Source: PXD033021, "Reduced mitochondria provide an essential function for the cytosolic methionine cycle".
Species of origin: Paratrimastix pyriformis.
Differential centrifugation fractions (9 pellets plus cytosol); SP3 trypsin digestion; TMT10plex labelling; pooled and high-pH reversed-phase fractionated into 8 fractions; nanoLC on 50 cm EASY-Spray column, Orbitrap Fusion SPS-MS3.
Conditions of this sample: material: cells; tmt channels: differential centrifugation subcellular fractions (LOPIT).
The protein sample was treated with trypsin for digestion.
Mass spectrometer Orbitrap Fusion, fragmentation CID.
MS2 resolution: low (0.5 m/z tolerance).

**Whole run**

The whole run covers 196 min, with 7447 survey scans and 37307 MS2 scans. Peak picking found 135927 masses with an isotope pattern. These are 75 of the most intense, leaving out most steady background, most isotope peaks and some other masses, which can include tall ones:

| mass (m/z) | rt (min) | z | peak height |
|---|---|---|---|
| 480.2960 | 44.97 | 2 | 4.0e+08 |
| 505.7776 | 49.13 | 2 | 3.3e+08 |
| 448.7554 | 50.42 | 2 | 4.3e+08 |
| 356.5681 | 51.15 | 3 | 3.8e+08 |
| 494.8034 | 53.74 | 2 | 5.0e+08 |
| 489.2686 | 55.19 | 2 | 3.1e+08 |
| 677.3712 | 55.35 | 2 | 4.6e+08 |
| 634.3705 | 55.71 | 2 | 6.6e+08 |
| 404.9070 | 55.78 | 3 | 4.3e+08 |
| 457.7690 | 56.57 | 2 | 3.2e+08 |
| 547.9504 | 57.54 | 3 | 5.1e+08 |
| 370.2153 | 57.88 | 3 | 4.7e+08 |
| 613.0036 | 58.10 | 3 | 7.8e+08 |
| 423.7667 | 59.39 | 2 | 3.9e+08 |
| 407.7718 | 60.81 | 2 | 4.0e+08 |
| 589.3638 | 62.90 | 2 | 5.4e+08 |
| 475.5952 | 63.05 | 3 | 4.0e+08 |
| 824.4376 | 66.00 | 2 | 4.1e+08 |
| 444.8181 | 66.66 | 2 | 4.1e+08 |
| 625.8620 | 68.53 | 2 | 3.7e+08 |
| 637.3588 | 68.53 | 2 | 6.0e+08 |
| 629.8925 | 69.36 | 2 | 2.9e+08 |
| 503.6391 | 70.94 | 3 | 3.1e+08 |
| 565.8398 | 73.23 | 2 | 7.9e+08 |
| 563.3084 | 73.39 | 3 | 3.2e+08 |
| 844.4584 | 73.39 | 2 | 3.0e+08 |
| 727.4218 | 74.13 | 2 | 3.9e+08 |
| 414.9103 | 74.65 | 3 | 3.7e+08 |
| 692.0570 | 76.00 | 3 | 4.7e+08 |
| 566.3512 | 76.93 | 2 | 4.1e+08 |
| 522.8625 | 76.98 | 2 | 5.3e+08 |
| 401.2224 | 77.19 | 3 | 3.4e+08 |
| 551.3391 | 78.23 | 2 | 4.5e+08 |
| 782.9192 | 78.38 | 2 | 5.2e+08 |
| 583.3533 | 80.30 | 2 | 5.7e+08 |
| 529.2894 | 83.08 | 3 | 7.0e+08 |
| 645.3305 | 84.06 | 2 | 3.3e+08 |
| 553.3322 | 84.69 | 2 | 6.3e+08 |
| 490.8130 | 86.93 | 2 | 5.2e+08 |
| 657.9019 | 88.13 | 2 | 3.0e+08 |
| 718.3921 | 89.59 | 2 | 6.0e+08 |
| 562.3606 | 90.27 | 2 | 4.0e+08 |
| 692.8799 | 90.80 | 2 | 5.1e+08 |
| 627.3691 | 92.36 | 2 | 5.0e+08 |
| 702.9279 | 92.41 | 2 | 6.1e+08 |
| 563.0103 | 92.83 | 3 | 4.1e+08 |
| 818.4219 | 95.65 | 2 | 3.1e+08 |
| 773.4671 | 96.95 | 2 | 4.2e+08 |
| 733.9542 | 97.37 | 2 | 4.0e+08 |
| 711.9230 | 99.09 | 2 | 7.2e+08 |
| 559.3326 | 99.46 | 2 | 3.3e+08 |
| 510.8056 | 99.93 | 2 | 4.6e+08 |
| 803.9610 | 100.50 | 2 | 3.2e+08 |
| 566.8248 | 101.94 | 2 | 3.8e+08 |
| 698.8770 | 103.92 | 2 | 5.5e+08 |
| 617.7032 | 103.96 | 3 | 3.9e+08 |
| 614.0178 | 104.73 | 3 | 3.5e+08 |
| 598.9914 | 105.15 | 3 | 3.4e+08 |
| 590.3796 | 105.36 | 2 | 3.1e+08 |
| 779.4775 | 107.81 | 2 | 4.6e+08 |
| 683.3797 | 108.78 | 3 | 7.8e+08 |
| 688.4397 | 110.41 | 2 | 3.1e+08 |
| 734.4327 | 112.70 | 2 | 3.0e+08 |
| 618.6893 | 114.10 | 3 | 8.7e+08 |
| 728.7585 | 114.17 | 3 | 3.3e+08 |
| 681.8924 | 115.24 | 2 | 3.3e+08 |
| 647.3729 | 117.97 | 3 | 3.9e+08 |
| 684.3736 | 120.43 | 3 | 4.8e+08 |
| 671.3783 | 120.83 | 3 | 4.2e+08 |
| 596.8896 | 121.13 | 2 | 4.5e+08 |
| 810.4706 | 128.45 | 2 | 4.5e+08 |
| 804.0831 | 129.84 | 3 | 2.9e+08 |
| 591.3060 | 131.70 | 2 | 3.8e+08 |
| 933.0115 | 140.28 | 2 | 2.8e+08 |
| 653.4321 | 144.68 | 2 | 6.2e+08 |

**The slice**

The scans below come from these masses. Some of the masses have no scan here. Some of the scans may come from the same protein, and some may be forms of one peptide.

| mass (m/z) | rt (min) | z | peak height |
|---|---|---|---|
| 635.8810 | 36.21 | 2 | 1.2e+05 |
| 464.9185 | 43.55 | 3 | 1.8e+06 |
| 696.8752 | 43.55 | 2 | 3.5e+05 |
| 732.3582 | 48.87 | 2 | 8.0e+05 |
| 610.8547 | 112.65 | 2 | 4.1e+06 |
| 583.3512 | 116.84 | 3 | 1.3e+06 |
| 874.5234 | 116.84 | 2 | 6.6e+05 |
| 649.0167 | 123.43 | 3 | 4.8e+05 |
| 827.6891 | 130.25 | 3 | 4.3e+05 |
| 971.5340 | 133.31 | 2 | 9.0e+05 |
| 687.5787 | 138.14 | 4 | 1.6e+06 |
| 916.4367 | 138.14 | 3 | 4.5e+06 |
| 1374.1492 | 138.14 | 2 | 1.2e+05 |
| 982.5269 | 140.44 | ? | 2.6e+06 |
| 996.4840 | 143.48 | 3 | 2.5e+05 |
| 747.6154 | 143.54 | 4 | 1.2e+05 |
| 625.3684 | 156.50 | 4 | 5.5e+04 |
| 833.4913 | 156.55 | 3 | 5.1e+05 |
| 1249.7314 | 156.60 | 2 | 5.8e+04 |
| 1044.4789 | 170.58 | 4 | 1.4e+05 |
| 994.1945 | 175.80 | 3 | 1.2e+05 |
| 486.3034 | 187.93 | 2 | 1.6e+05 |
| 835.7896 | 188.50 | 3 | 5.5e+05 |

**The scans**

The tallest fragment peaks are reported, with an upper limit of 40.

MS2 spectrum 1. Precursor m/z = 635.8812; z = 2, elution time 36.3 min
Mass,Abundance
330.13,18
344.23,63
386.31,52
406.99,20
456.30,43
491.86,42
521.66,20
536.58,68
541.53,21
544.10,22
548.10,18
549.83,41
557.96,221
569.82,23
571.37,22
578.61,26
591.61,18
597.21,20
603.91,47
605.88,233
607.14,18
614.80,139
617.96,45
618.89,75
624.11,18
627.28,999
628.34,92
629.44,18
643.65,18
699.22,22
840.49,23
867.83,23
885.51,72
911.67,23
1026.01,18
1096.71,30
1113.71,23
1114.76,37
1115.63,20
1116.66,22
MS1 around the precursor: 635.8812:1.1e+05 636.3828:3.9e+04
Peak identities: 885.51 y9, 386.31 b1, 628.34 b3, 840.49 b5, 911.67 b6, 456.30 b6(2+), 491.86 b7(2+), 1096.71 b9, 627.28 precursor-18(2+), 629.44 b3 13C
Putative peptide: [+229.1629]-RQNVLAAGGR
Match probability: 99%
Protein: polynucleotide adenylyltransferase (PAPYR_7757, A0ABQ8UFN2)

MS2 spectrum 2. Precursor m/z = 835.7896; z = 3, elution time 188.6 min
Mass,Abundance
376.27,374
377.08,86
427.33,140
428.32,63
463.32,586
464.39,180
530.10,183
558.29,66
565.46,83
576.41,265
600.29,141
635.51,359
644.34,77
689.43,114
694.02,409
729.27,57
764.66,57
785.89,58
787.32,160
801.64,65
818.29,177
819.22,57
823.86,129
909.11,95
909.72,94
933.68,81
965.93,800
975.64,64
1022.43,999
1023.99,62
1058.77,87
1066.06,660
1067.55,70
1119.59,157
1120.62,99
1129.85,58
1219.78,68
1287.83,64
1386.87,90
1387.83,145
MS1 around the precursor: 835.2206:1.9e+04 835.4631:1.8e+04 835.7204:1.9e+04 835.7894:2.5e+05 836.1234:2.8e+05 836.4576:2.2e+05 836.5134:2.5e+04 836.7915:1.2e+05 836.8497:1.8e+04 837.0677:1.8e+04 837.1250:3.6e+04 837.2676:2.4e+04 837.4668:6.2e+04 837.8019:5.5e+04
Peak identities: 376.27 y1, 463.32 y2, 576.41 y3, 689.43 y4, 933.68 y6, 1119.59 y7, 565.46 b9(2+), 1287.83 b11, 644.34 b11(2+), 1386.87 b12, 694.02 b12(2+), 787.32 b13(2+), 909.11 b15(2+), 965.93 b16(2+), 1022.43 b17(2+), 558.29 y3-18, 801.64 y5-17, 635.51 b11-18(2+), 600.29 b10-18(2+) or b10-17(2+), 377.08 y1 13C, 464.39 y2 13C, 1120.62 y7 13C
Putative peptide: [+229.1629]-SVAEIEAEASAVWDELLSK[+229.1629]
Match probability: 99%
Protein: Plant auxin-responsive GH3 (PAPYR_1798, A0ABQ8UVT7)

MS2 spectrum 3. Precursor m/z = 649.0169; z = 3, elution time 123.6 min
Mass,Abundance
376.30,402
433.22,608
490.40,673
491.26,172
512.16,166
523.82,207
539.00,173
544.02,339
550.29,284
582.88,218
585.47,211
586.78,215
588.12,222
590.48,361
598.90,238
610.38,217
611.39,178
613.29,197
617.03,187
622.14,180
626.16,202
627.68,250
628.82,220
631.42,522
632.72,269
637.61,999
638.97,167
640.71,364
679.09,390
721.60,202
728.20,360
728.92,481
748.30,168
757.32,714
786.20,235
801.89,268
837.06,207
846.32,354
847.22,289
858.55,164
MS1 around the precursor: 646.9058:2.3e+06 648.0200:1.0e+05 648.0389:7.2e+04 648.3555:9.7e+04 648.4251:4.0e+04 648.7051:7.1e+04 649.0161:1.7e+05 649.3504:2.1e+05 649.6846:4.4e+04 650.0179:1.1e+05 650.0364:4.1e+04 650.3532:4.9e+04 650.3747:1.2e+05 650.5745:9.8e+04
Peak identities: nothing assigned
Putative peptide: no confident match

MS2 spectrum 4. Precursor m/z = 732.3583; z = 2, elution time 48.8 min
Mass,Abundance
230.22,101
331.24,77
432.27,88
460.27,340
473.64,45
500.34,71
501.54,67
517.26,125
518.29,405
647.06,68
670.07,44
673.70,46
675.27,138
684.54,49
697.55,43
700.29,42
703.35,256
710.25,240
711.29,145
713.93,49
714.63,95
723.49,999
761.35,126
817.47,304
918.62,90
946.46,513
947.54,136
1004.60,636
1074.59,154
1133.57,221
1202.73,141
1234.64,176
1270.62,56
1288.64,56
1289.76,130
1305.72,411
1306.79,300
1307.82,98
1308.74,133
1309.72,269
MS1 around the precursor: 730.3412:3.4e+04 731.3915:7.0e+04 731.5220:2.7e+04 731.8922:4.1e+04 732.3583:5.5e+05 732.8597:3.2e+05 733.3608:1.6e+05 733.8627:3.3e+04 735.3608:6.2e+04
Peak identities: 518.29 y4, 761.35 y6, 1004.60 y8, 1133.57 y9, 331.24 b1, 460.27 b2, 517.26 b3, 703.35 b4, 817.47 b5, 946.46 b6, 1074.59 b7, 1202.73 b8, 1289.76 b9, 432.27 a2, 675.27 a4, 723.49 precursor-18(2+)
Putative peptide: [+229.1629]-TEGWNEQQSR
Match probability: 99%
Protein: Calponin-homology (CH) domain-containing protein (PAPYR_4786, A0ABQ8UJ58)

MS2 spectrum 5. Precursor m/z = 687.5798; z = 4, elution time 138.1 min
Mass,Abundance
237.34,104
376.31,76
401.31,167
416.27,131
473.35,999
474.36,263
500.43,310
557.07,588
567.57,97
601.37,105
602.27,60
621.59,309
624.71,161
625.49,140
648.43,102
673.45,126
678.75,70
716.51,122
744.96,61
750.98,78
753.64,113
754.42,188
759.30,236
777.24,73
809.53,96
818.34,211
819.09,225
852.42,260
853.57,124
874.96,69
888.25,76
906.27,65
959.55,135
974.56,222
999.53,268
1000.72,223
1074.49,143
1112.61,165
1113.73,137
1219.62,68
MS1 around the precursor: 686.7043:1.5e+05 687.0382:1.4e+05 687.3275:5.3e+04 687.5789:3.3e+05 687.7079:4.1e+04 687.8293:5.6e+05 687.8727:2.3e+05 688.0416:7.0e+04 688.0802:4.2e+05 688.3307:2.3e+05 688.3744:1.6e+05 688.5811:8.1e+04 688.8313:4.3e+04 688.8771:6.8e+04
Peak identities: 376.31 y1, 473.35 y2, 237.34 y2(2+), 601.37 y3, 567.57 y7(2+), 624.71 y8(2+), 818.34 y11(2+), 874.96 y12(2+), 852.42 b5, 999.53 b6, 500.43 b6(2+), 1112.61 b7, 557.07 b7(2+), 621.59 b8(2+), 888.25 b12(2+), 744.96 y10-18(2+), 809.53 y11-18(2+), 401.31 a2, 474.36 y2 13C, 853.57 b5 13C, 1113.73 b7 13C
Putative peptide: [+229.1629]-QAFFEFIEEEDC[+57.0215]DQEQPK[+229.1629]
Match probability: 99%
Protein: Plant auxin-responsive GH3 (PAPYR_1798, A0ABQ8UVT7)

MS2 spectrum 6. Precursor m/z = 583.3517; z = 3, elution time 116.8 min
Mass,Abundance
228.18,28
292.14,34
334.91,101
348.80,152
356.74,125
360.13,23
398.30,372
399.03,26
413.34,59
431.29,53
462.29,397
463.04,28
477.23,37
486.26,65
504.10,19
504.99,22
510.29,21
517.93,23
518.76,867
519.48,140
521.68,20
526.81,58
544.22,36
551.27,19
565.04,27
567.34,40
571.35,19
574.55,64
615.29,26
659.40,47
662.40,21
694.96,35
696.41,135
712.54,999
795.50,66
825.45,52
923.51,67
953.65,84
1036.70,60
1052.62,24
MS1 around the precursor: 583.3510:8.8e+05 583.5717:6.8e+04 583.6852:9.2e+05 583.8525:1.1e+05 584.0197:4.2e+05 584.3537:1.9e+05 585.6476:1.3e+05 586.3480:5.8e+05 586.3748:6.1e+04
Peak identities: 360.13 y3, 431.29 y4, 544.22 y5, 615.29 y6, 712.54 y7, 356.74 y7(2+), 825.45 y8, 953.65 y9, 477.23 y9(2+), 1052.62 y10, 526.81 y10(2+), 486.26 b3, 696.41 b5, 348.80 b5(2+), 795.50 b6, 398.30 b6(2+), 923.51 b7, 462.29 b7(2+), 1036.70 b8, 518.76 b8(2+), 567.34 b9(2+), 659.40 b11(2+), 694.96 b12(2+), 228.18 y2-18
Putative peptide: [+229.1629]-AANPIVQLPALANAR
Match probability: 99%
Protein: Calponin-homology (CH) domain-containing protein (PAPYR_4786, A0ABQ8UJ58)

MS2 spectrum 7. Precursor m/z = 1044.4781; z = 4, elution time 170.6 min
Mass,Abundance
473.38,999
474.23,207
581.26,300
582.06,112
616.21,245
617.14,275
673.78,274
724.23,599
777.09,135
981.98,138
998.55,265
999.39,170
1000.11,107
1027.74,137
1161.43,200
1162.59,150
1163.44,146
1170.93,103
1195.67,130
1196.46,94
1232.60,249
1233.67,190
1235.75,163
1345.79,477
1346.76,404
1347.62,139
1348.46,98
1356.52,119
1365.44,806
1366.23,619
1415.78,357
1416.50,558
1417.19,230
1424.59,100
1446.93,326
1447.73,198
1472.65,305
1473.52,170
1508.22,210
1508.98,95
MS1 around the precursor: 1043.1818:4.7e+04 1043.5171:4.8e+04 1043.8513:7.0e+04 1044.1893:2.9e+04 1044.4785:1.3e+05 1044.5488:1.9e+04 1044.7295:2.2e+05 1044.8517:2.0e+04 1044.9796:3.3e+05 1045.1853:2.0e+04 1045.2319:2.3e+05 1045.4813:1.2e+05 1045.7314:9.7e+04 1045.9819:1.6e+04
Peak identities: 473.38 y2, 1195.67 y17(2+), 1365.44 y20(2+), 1415.78 y21(2+), 1472.65 y22(2+), 998.55 b6, 1161.43 b7, 1232.60 b8, 617.14 b8(2+), 1345.79 b9, 1446.93 b10, 474.23 y2 13C, 999.39 b6 13C, 1162.59 b7 13C, 1233.67 b8 13C, 1346.76 b9 13C, 1447.73 b10 13C
Putative peptide: [+229.1629]-YFDDNNYAITPNQAFFEFIEEEDC[+57.0215]DQEQPK[+229.1629]
Match probability: 60%
Protein: Plant auxin-responsive GH3 (PAPYR_1798, A0ABQ8UVT7), if the peptide is right

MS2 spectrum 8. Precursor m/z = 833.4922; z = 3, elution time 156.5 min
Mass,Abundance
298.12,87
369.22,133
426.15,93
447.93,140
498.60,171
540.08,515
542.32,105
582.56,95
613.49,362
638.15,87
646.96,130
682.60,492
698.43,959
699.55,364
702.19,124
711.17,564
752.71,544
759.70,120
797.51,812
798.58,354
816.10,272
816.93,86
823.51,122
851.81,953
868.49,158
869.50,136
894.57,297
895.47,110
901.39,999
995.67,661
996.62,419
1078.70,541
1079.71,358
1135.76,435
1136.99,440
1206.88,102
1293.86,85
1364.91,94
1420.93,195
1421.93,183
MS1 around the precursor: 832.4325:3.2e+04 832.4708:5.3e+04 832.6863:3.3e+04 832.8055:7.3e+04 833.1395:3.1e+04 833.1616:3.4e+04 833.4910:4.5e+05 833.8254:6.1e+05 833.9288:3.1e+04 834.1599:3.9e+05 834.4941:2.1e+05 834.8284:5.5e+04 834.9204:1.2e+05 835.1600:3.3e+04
Peak identities: 698.43 y6, 797.51 y7, 868.49 y8, 1078.70 y10, 540.08 y10(2+), 1135.76 y11, 1206.88 y12, 752.71 y15(2+), 542.32 b4, 613.49 b5, 823.51 b7, 894.57 b8, 447.93 b8(2+), 995.67 b9, 498.60 b9(2+), 582.56 b11(2+), 646.96 b12(2+), 682.60 b13(2+), 1420.93 b14, 711.17 b14(2+), 759.70 b15(2+), 816.10 b16(2+), 851.81 b17(2+), 901.39 b18(2+), 638.15 b12-18(2+), 702.19 b14-18(2+), 699.55 y6 13C, 798.58 y7 13C, 895.47 b8 13C, 996.62 b9 13C, 1079.71 y10 13C, 1421.93 b14 13C
Putative peptide: [+229.1629]-GAALAPLATPAEAGPLAVPLELAR
Match probability: 90%
Protein: Nitroreductase family protein (PAPYR_36, A0ABQ8UZ55)

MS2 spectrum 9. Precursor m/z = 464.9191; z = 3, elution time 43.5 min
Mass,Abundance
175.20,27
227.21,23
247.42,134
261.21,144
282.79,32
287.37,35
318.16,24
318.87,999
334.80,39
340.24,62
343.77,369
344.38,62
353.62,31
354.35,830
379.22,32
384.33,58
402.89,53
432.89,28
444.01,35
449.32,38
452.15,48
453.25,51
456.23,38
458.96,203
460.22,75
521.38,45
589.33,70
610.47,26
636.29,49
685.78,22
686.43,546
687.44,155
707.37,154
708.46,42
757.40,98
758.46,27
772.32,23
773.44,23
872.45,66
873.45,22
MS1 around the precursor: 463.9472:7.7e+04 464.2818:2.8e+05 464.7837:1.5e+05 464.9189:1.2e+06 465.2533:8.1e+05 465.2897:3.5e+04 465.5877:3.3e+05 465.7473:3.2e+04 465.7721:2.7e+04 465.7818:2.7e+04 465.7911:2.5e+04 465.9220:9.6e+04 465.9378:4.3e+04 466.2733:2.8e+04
Peak identities: 175.20 y1, 460.22 y4, 589.33 y5, 686.43 y6, 343.77 y6(2+), 757.40 y7, 379.22 y7(2+), 872.45 y8, 384.33 b2, 521.38 b3, 261.21 b3(2+), 636.29 b4, 318.87 b4(2+), 707.37 b5, 354.35 b5(2+), 402.89 b6(2+), 458.96 precursor-18(3+), 687.44 y6 13C, 708.46 b5 13C, 758.46 y7 13C, 873.45 y8 13C
Putative peptide: [+229.1629]-GPHDAPETLAR
Match probability: 99%
Protein: polynucleotide adenylyltransferase (PAPYR_7757, A0ABQ8UFN2)

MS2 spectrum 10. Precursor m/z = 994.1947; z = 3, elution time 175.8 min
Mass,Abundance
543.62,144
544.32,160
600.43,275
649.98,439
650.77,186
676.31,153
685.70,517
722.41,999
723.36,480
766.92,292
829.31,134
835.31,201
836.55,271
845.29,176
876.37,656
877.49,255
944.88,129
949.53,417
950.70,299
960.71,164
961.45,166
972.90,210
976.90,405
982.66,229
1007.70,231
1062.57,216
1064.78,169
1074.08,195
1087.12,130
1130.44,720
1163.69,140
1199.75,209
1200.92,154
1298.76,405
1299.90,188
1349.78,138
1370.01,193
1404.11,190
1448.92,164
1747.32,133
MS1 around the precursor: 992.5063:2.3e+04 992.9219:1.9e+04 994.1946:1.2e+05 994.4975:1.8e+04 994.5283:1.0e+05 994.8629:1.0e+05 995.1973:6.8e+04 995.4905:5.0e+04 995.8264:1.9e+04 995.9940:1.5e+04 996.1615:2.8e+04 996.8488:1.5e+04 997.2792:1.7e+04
Peak identities: 722.41 y6, 835.31 y7, 949.53 y8, 1062.57 y9, 1163.69 y10, 1349.78 y12, 1448.92 y13, 876.37 b5, 1199.75 b8, 600.43 b8(2+), 1298.76 b9, 649.98 b9(2+), 685.70 b10(2+), 766.92 b11(2+), 1130.44 b18(2+), 1404.11 b23(2+), 1007.70 b16-18(2+), 1064.78 b17-18(2+), 961.45 a6, 723.36 y6 13C, 877.49 b5 13C, 950.70 y8 13C, 1200.92 b8 13C, 1299.90 b9 13C
Putative peptide: [+229.1629]-C[+57.0215]EELDLPLVAYVDATLNIPDVVHR
Match probability: 99%
Protein: RNA ligase domain-containing protein (PAPYR_4032, A0ABQ8UL70)

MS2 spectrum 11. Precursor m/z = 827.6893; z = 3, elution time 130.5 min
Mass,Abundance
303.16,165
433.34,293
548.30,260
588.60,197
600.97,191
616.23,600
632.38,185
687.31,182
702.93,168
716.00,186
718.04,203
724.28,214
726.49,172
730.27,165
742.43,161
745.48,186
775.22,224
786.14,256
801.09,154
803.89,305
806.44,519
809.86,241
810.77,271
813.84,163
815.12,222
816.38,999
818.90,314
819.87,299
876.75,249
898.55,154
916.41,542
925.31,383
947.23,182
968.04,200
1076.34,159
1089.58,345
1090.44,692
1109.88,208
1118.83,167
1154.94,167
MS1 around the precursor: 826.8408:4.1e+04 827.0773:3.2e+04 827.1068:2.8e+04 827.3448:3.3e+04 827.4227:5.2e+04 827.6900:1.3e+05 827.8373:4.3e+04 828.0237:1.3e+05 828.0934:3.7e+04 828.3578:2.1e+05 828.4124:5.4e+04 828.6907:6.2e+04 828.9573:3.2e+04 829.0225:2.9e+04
Peak identities: 303.16 y3, 1076.34 y10, 775.22 b5, 1090.44 b16(2+), 1118.83 b17(2+)
Putative peptide: [+229.1629]-MEDGLC[+57.0215]C[+57.0215]YFEAC[+57.0215]ADNIGAR
Match probability: 90%
Protein: RNA ligase domain-containing protein (PAPYR_4032, A0ABQ8UL70)

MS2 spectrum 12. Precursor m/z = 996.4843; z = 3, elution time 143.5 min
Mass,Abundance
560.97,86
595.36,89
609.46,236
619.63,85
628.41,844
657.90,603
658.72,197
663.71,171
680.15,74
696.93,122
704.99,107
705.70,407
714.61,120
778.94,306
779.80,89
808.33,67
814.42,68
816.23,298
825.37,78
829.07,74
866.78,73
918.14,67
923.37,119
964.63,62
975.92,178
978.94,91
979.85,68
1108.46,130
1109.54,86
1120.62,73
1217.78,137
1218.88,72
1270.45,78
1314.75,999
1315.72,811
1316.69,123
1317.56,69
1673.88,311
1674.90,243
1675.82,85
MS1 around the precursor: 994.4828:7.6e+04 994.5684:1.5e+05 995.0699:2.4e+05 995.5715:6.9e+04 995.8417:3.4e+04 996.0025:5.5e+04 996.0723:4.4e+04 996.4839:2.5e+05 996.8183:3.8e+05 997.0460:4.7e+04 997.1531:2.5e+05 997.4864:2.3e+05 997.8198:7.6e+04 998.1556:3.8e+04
Peak identities: 595.36 y4, 1120.62 y9, 560.97 y9(2+), 1217.78 y10, 609.46 y10(2+), 1314.75 y11, 657.90 y11(2+), 680.15 b4, 808.33 b5, 923.37 b6, 1108.46 b8, 628.41 b9(2+), 714.61 b11(2+), 1673.88 b13, 778.94 b12-18(2+), 1109.54 b8 13C, 1218.88 y10 13C, 1315.72 y11 13C, 1674.90 b13 13C
Putative peptide: [+229.1629]-FDGMQDANFATFVPPPEGEIPWHR
Match probability: 90%
Protein: polynucleotide adenylyltransferase (PAPYR_7757, A0ABQ8UFN2)

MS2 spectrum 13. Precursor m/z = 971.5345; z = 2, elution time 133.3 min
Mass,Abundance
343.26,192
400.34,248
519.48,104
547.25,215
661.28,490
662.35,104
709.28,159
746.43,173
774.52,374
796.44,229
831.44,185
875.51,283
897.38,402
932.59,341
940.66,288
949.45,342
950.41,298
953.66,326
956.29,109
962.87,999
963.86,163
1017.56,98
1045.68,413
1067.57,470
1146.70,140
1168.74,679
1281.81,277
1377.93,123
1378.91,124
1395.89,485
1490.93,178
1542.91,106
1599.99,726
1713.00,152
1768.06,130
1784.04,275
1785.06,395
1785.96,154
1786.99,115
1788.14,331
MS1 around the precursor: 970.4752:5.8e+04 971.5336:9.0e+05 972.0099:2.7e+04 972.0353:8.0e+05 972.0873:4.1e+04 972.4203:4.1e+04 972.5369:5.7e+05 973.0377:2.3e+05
Peak identities: 709.28 y6, 796.44 y7, 897.38 y8, 1067.57 y10, 1168.74 y11, 1281.81 y12, 1395.89 y13, 1542.91 y14, 1599.99 y15, 343.26 b1, 400.34 b2, 661.28 b4, 774.52 b5, 875.51 b6, 932.59 b7, 1045.68 b8, 1146.70 b9, 1377.93 b12, 1490.93 b13, 1768.06 b15, 519.48 a3, 746.43 a5, 547.25 b3 or y4-18, 962.87 precursor-18(2+), 662.35 b4 13C
Putative peptide: [+229.1629]-LGFNLTGITSSGLYNR
Match probability: 99%
Protein: Calponin-homology (CH) domain-containing protein (PAPYR_4786, A0ABQ8UJ58)

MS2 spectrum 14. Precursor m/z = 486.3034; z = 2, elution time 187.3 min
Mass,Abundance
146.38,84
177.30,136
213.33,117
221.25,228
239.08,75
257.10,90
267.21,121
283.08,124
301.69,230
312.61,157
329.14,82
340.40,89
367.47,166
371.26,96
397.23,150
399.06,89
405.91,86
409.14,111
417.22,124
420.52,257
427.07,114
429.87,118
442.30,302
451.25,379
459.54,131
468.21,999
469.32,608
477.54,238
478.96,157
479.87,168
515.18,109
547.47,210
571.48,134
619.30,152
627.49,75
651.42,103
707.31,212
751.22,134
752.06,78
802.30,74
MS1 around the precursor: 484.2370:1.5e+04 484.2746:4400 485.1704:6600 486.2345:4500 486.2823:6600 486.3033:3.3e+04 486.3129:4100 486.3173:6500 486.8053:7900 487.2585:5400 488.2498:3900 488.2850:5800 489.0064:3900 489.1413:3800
Peak identities: nothing assigned
Putative peptide: no reliable match

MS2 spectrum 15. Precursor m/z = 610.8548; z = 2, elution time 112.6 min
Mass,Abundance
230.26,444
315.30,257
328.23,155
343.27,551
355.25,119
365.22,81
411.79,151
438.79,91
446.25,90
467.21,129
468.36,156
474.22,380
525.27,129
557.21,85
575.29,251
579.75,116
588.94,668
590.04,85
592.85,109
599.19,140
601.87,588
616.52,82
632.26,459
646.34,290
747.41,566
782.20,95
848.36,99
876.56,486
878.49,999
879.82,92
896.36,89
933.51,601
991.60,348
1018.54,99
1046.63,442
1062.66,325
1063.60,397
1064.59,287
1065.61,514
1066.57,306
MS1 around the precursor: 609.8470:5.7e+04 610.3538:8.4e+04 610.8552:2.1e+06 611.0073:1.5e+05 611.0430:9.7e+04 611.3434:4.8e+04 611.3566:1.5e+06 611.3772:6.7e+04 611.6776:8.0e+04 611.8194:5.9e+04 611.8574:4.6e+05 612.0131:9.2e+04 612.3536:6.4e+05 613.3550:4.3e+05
Peak identities: 646.34 y6, 747.41 y7, 878.49 y8, 343.27 b1, 474.22 b2, 575.29 b3, 632.26 b4, 876.56 b6, 933.51 b7, 1046.63 b8, 328.23 y3-17, 557.21 b3-18, 315.30 a1, 446.25 a2, 1018.54 a8, 601.87 precursor-18(2+)
Putative peptide: [+229.1629]-LMTGPFGLR
Match probability: 99%
Protein: Nitroreductase family protein (PAPYR_36, A0ABQ8UZ55)

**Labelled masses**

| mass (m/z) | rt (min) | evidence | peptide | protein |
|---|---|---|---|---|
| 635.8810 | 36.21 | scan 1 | [+229.1629]-RQNVLAAGGR | polynucleotide adenylyltransferase (A0ABQ8UFN2) |
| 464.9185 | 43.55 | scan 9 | [+229.1629]-GPHDAPETLAR | polynucleotide adenylyltransferase (A0ABQ8UFN2) |
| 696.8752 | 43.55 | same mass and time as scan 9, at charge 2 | [+229.1629]-GPHDAPETLAR | polynucleotide adenylyltransferase (A0ABQ8UFN2) |
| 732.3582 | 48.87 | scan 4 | [+229.1629]-TEGWNEQQSR | Calponin-homology (CH) domain-containing protein (A0ABQ8UJ58) |
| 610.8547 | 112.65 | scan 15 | [+229.1629]-LMTGPFGLR | Nitroreductase family protein (A0ABQ8UZ55) |
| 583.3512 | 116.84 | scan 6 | [+229.1629]-AANPIVQLPALANAR | Calponin-homology (CH) domain-containing protein (A0ABQ8UJ58) |
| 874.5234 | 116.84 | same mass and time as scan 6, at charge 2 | [+229.1629]-AANPIVQLPALANAR | Calponin-homology (CH) domain-containing protein (A0ABQ8UJ58) |
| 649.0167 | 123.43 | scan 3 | unknown | - |
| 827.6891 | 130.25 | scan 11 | [+229.1629]-MEDGLC[+57.0215]C[+57.0215]YFEAC[+57.0215]ADNIGAR | RNA ligase domain-containing protein (A0ABQ8UL70) |
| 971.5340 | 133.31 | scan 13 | [+229.1629]-LGFNLTGITSSGLYNR | Calponin-homology (CH) domain-containing protein (A0ABQ8UJ58) |
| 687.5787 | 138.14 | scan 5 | [+229.1629]-QAFFEFIEEEDC[+57.0215]DQEQPK[+229.1629] | Plant auxin-responsive GH3 (A0ABQ8UVT7) |
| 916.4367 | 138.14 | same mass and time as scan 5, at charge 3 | [+229.1629]-QAFFEFIEEEDC[+57.0215]DQEQPK[+229.1629] | Plant auxin-responsive GH3 (A0ABQ8UVT7) |
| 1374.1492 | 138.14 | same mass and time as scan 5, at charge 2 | [+229.1629]-QAFFEFIEEEDC[+57.0215]DQEQPK[+229.1629] | Plant auxin-responsive GH3 (A0ABQ8UVT7) |
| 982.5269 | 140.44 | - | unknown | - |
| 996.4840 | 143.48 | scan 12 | [+229.1629]-FDGMQDANFATFVPPPEGEIPWHR | polynucleotide adenylyltransferase (A0ABQ8UFN2) |
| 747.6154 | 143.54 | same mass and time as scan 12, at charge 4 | [+229.1629]-FDGMQDANFATFVPPPEGEIPWHR | polynucleotide adenylyltransferase (A0ABQ8UFN2) |
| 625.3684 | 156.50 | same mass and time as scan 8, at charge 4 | [+229.1629]-GAALAPLATPAEAGPLAVPLELAR | Nitroreductase family protein (A0ABQ8UZ55) |
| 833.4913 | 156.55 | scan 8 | [+229.1629]-GAALAPLATPAEAGPLAVPLELAR | Nitroreductase family protein (A0ABQ8UZ55) |
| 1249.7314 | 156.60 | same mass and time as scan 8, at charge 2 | [+229.1629]-GAALAPLATPAEAGPLAVPLELAR | Nitroreductase family protein (A0ABQ8UZ55) |
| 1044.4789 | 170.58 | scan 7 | [+229.1629]-YFDDNNYAITPNQAFFEFIEEEDC[+57.0215]DQEQPK[+229.1629] (uncertain) | Plant auxin-responsive GH3 (A0ABQ8UVT7), if the peptide is right |
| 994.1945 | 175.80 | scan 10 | [+229.1629]-C[+57.0215]EELDLPLVAYVDATLNIPDVVHR | RNA ligase domain-containing protein (A0ABQ8UL70) |
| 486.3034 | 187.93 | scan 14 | unknown | - |
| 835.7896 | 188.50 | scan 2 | [+229.1629]-SVAEIEAEASAVWDELLSK[+229.1629] | Plant auxin-responsive GH3 (A0ABQ8UVT7) |

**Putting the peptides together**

- Scans 1, 9 and 12: 3 peptides of polynucleotide adenylyltransferase (PAPYR_7757, A0ABQ8UFN2). These scans cover residues 68-91, 159-168 and 441-451 of its 1525 residues.
- Scans 2 and 5: 2 peptides of Plant auxin-responsive GH3 (PAPYR_1798, A0ABQ8UVT7). These scans cover residues 377-394 and 514-532 of its 621 residues. Scan 7 may belong here too.
- Scans 4, 6 and 13: 3 peptides of Calponin-homology (CH) domain-containing protein (PAPYR_4786, A0ABQ8UJ58). These scans cover residues 85-99, 105-114 and 187-202 of its 303 residues.
- Scans 8 and 15: 2 peptides of Nitroreductase family protein (PAPYR_36, A0ABQ8UZ55). These scans cover residues 119-127 and 253-276 of its 358 residues.
- Scans 10 and 11: 2 peptides of RNA ligase domain-containing protein (PAPYR_4032, A0ABQ8UL70). These scans cover residues 128-146 and 176-199 of its 246 residues.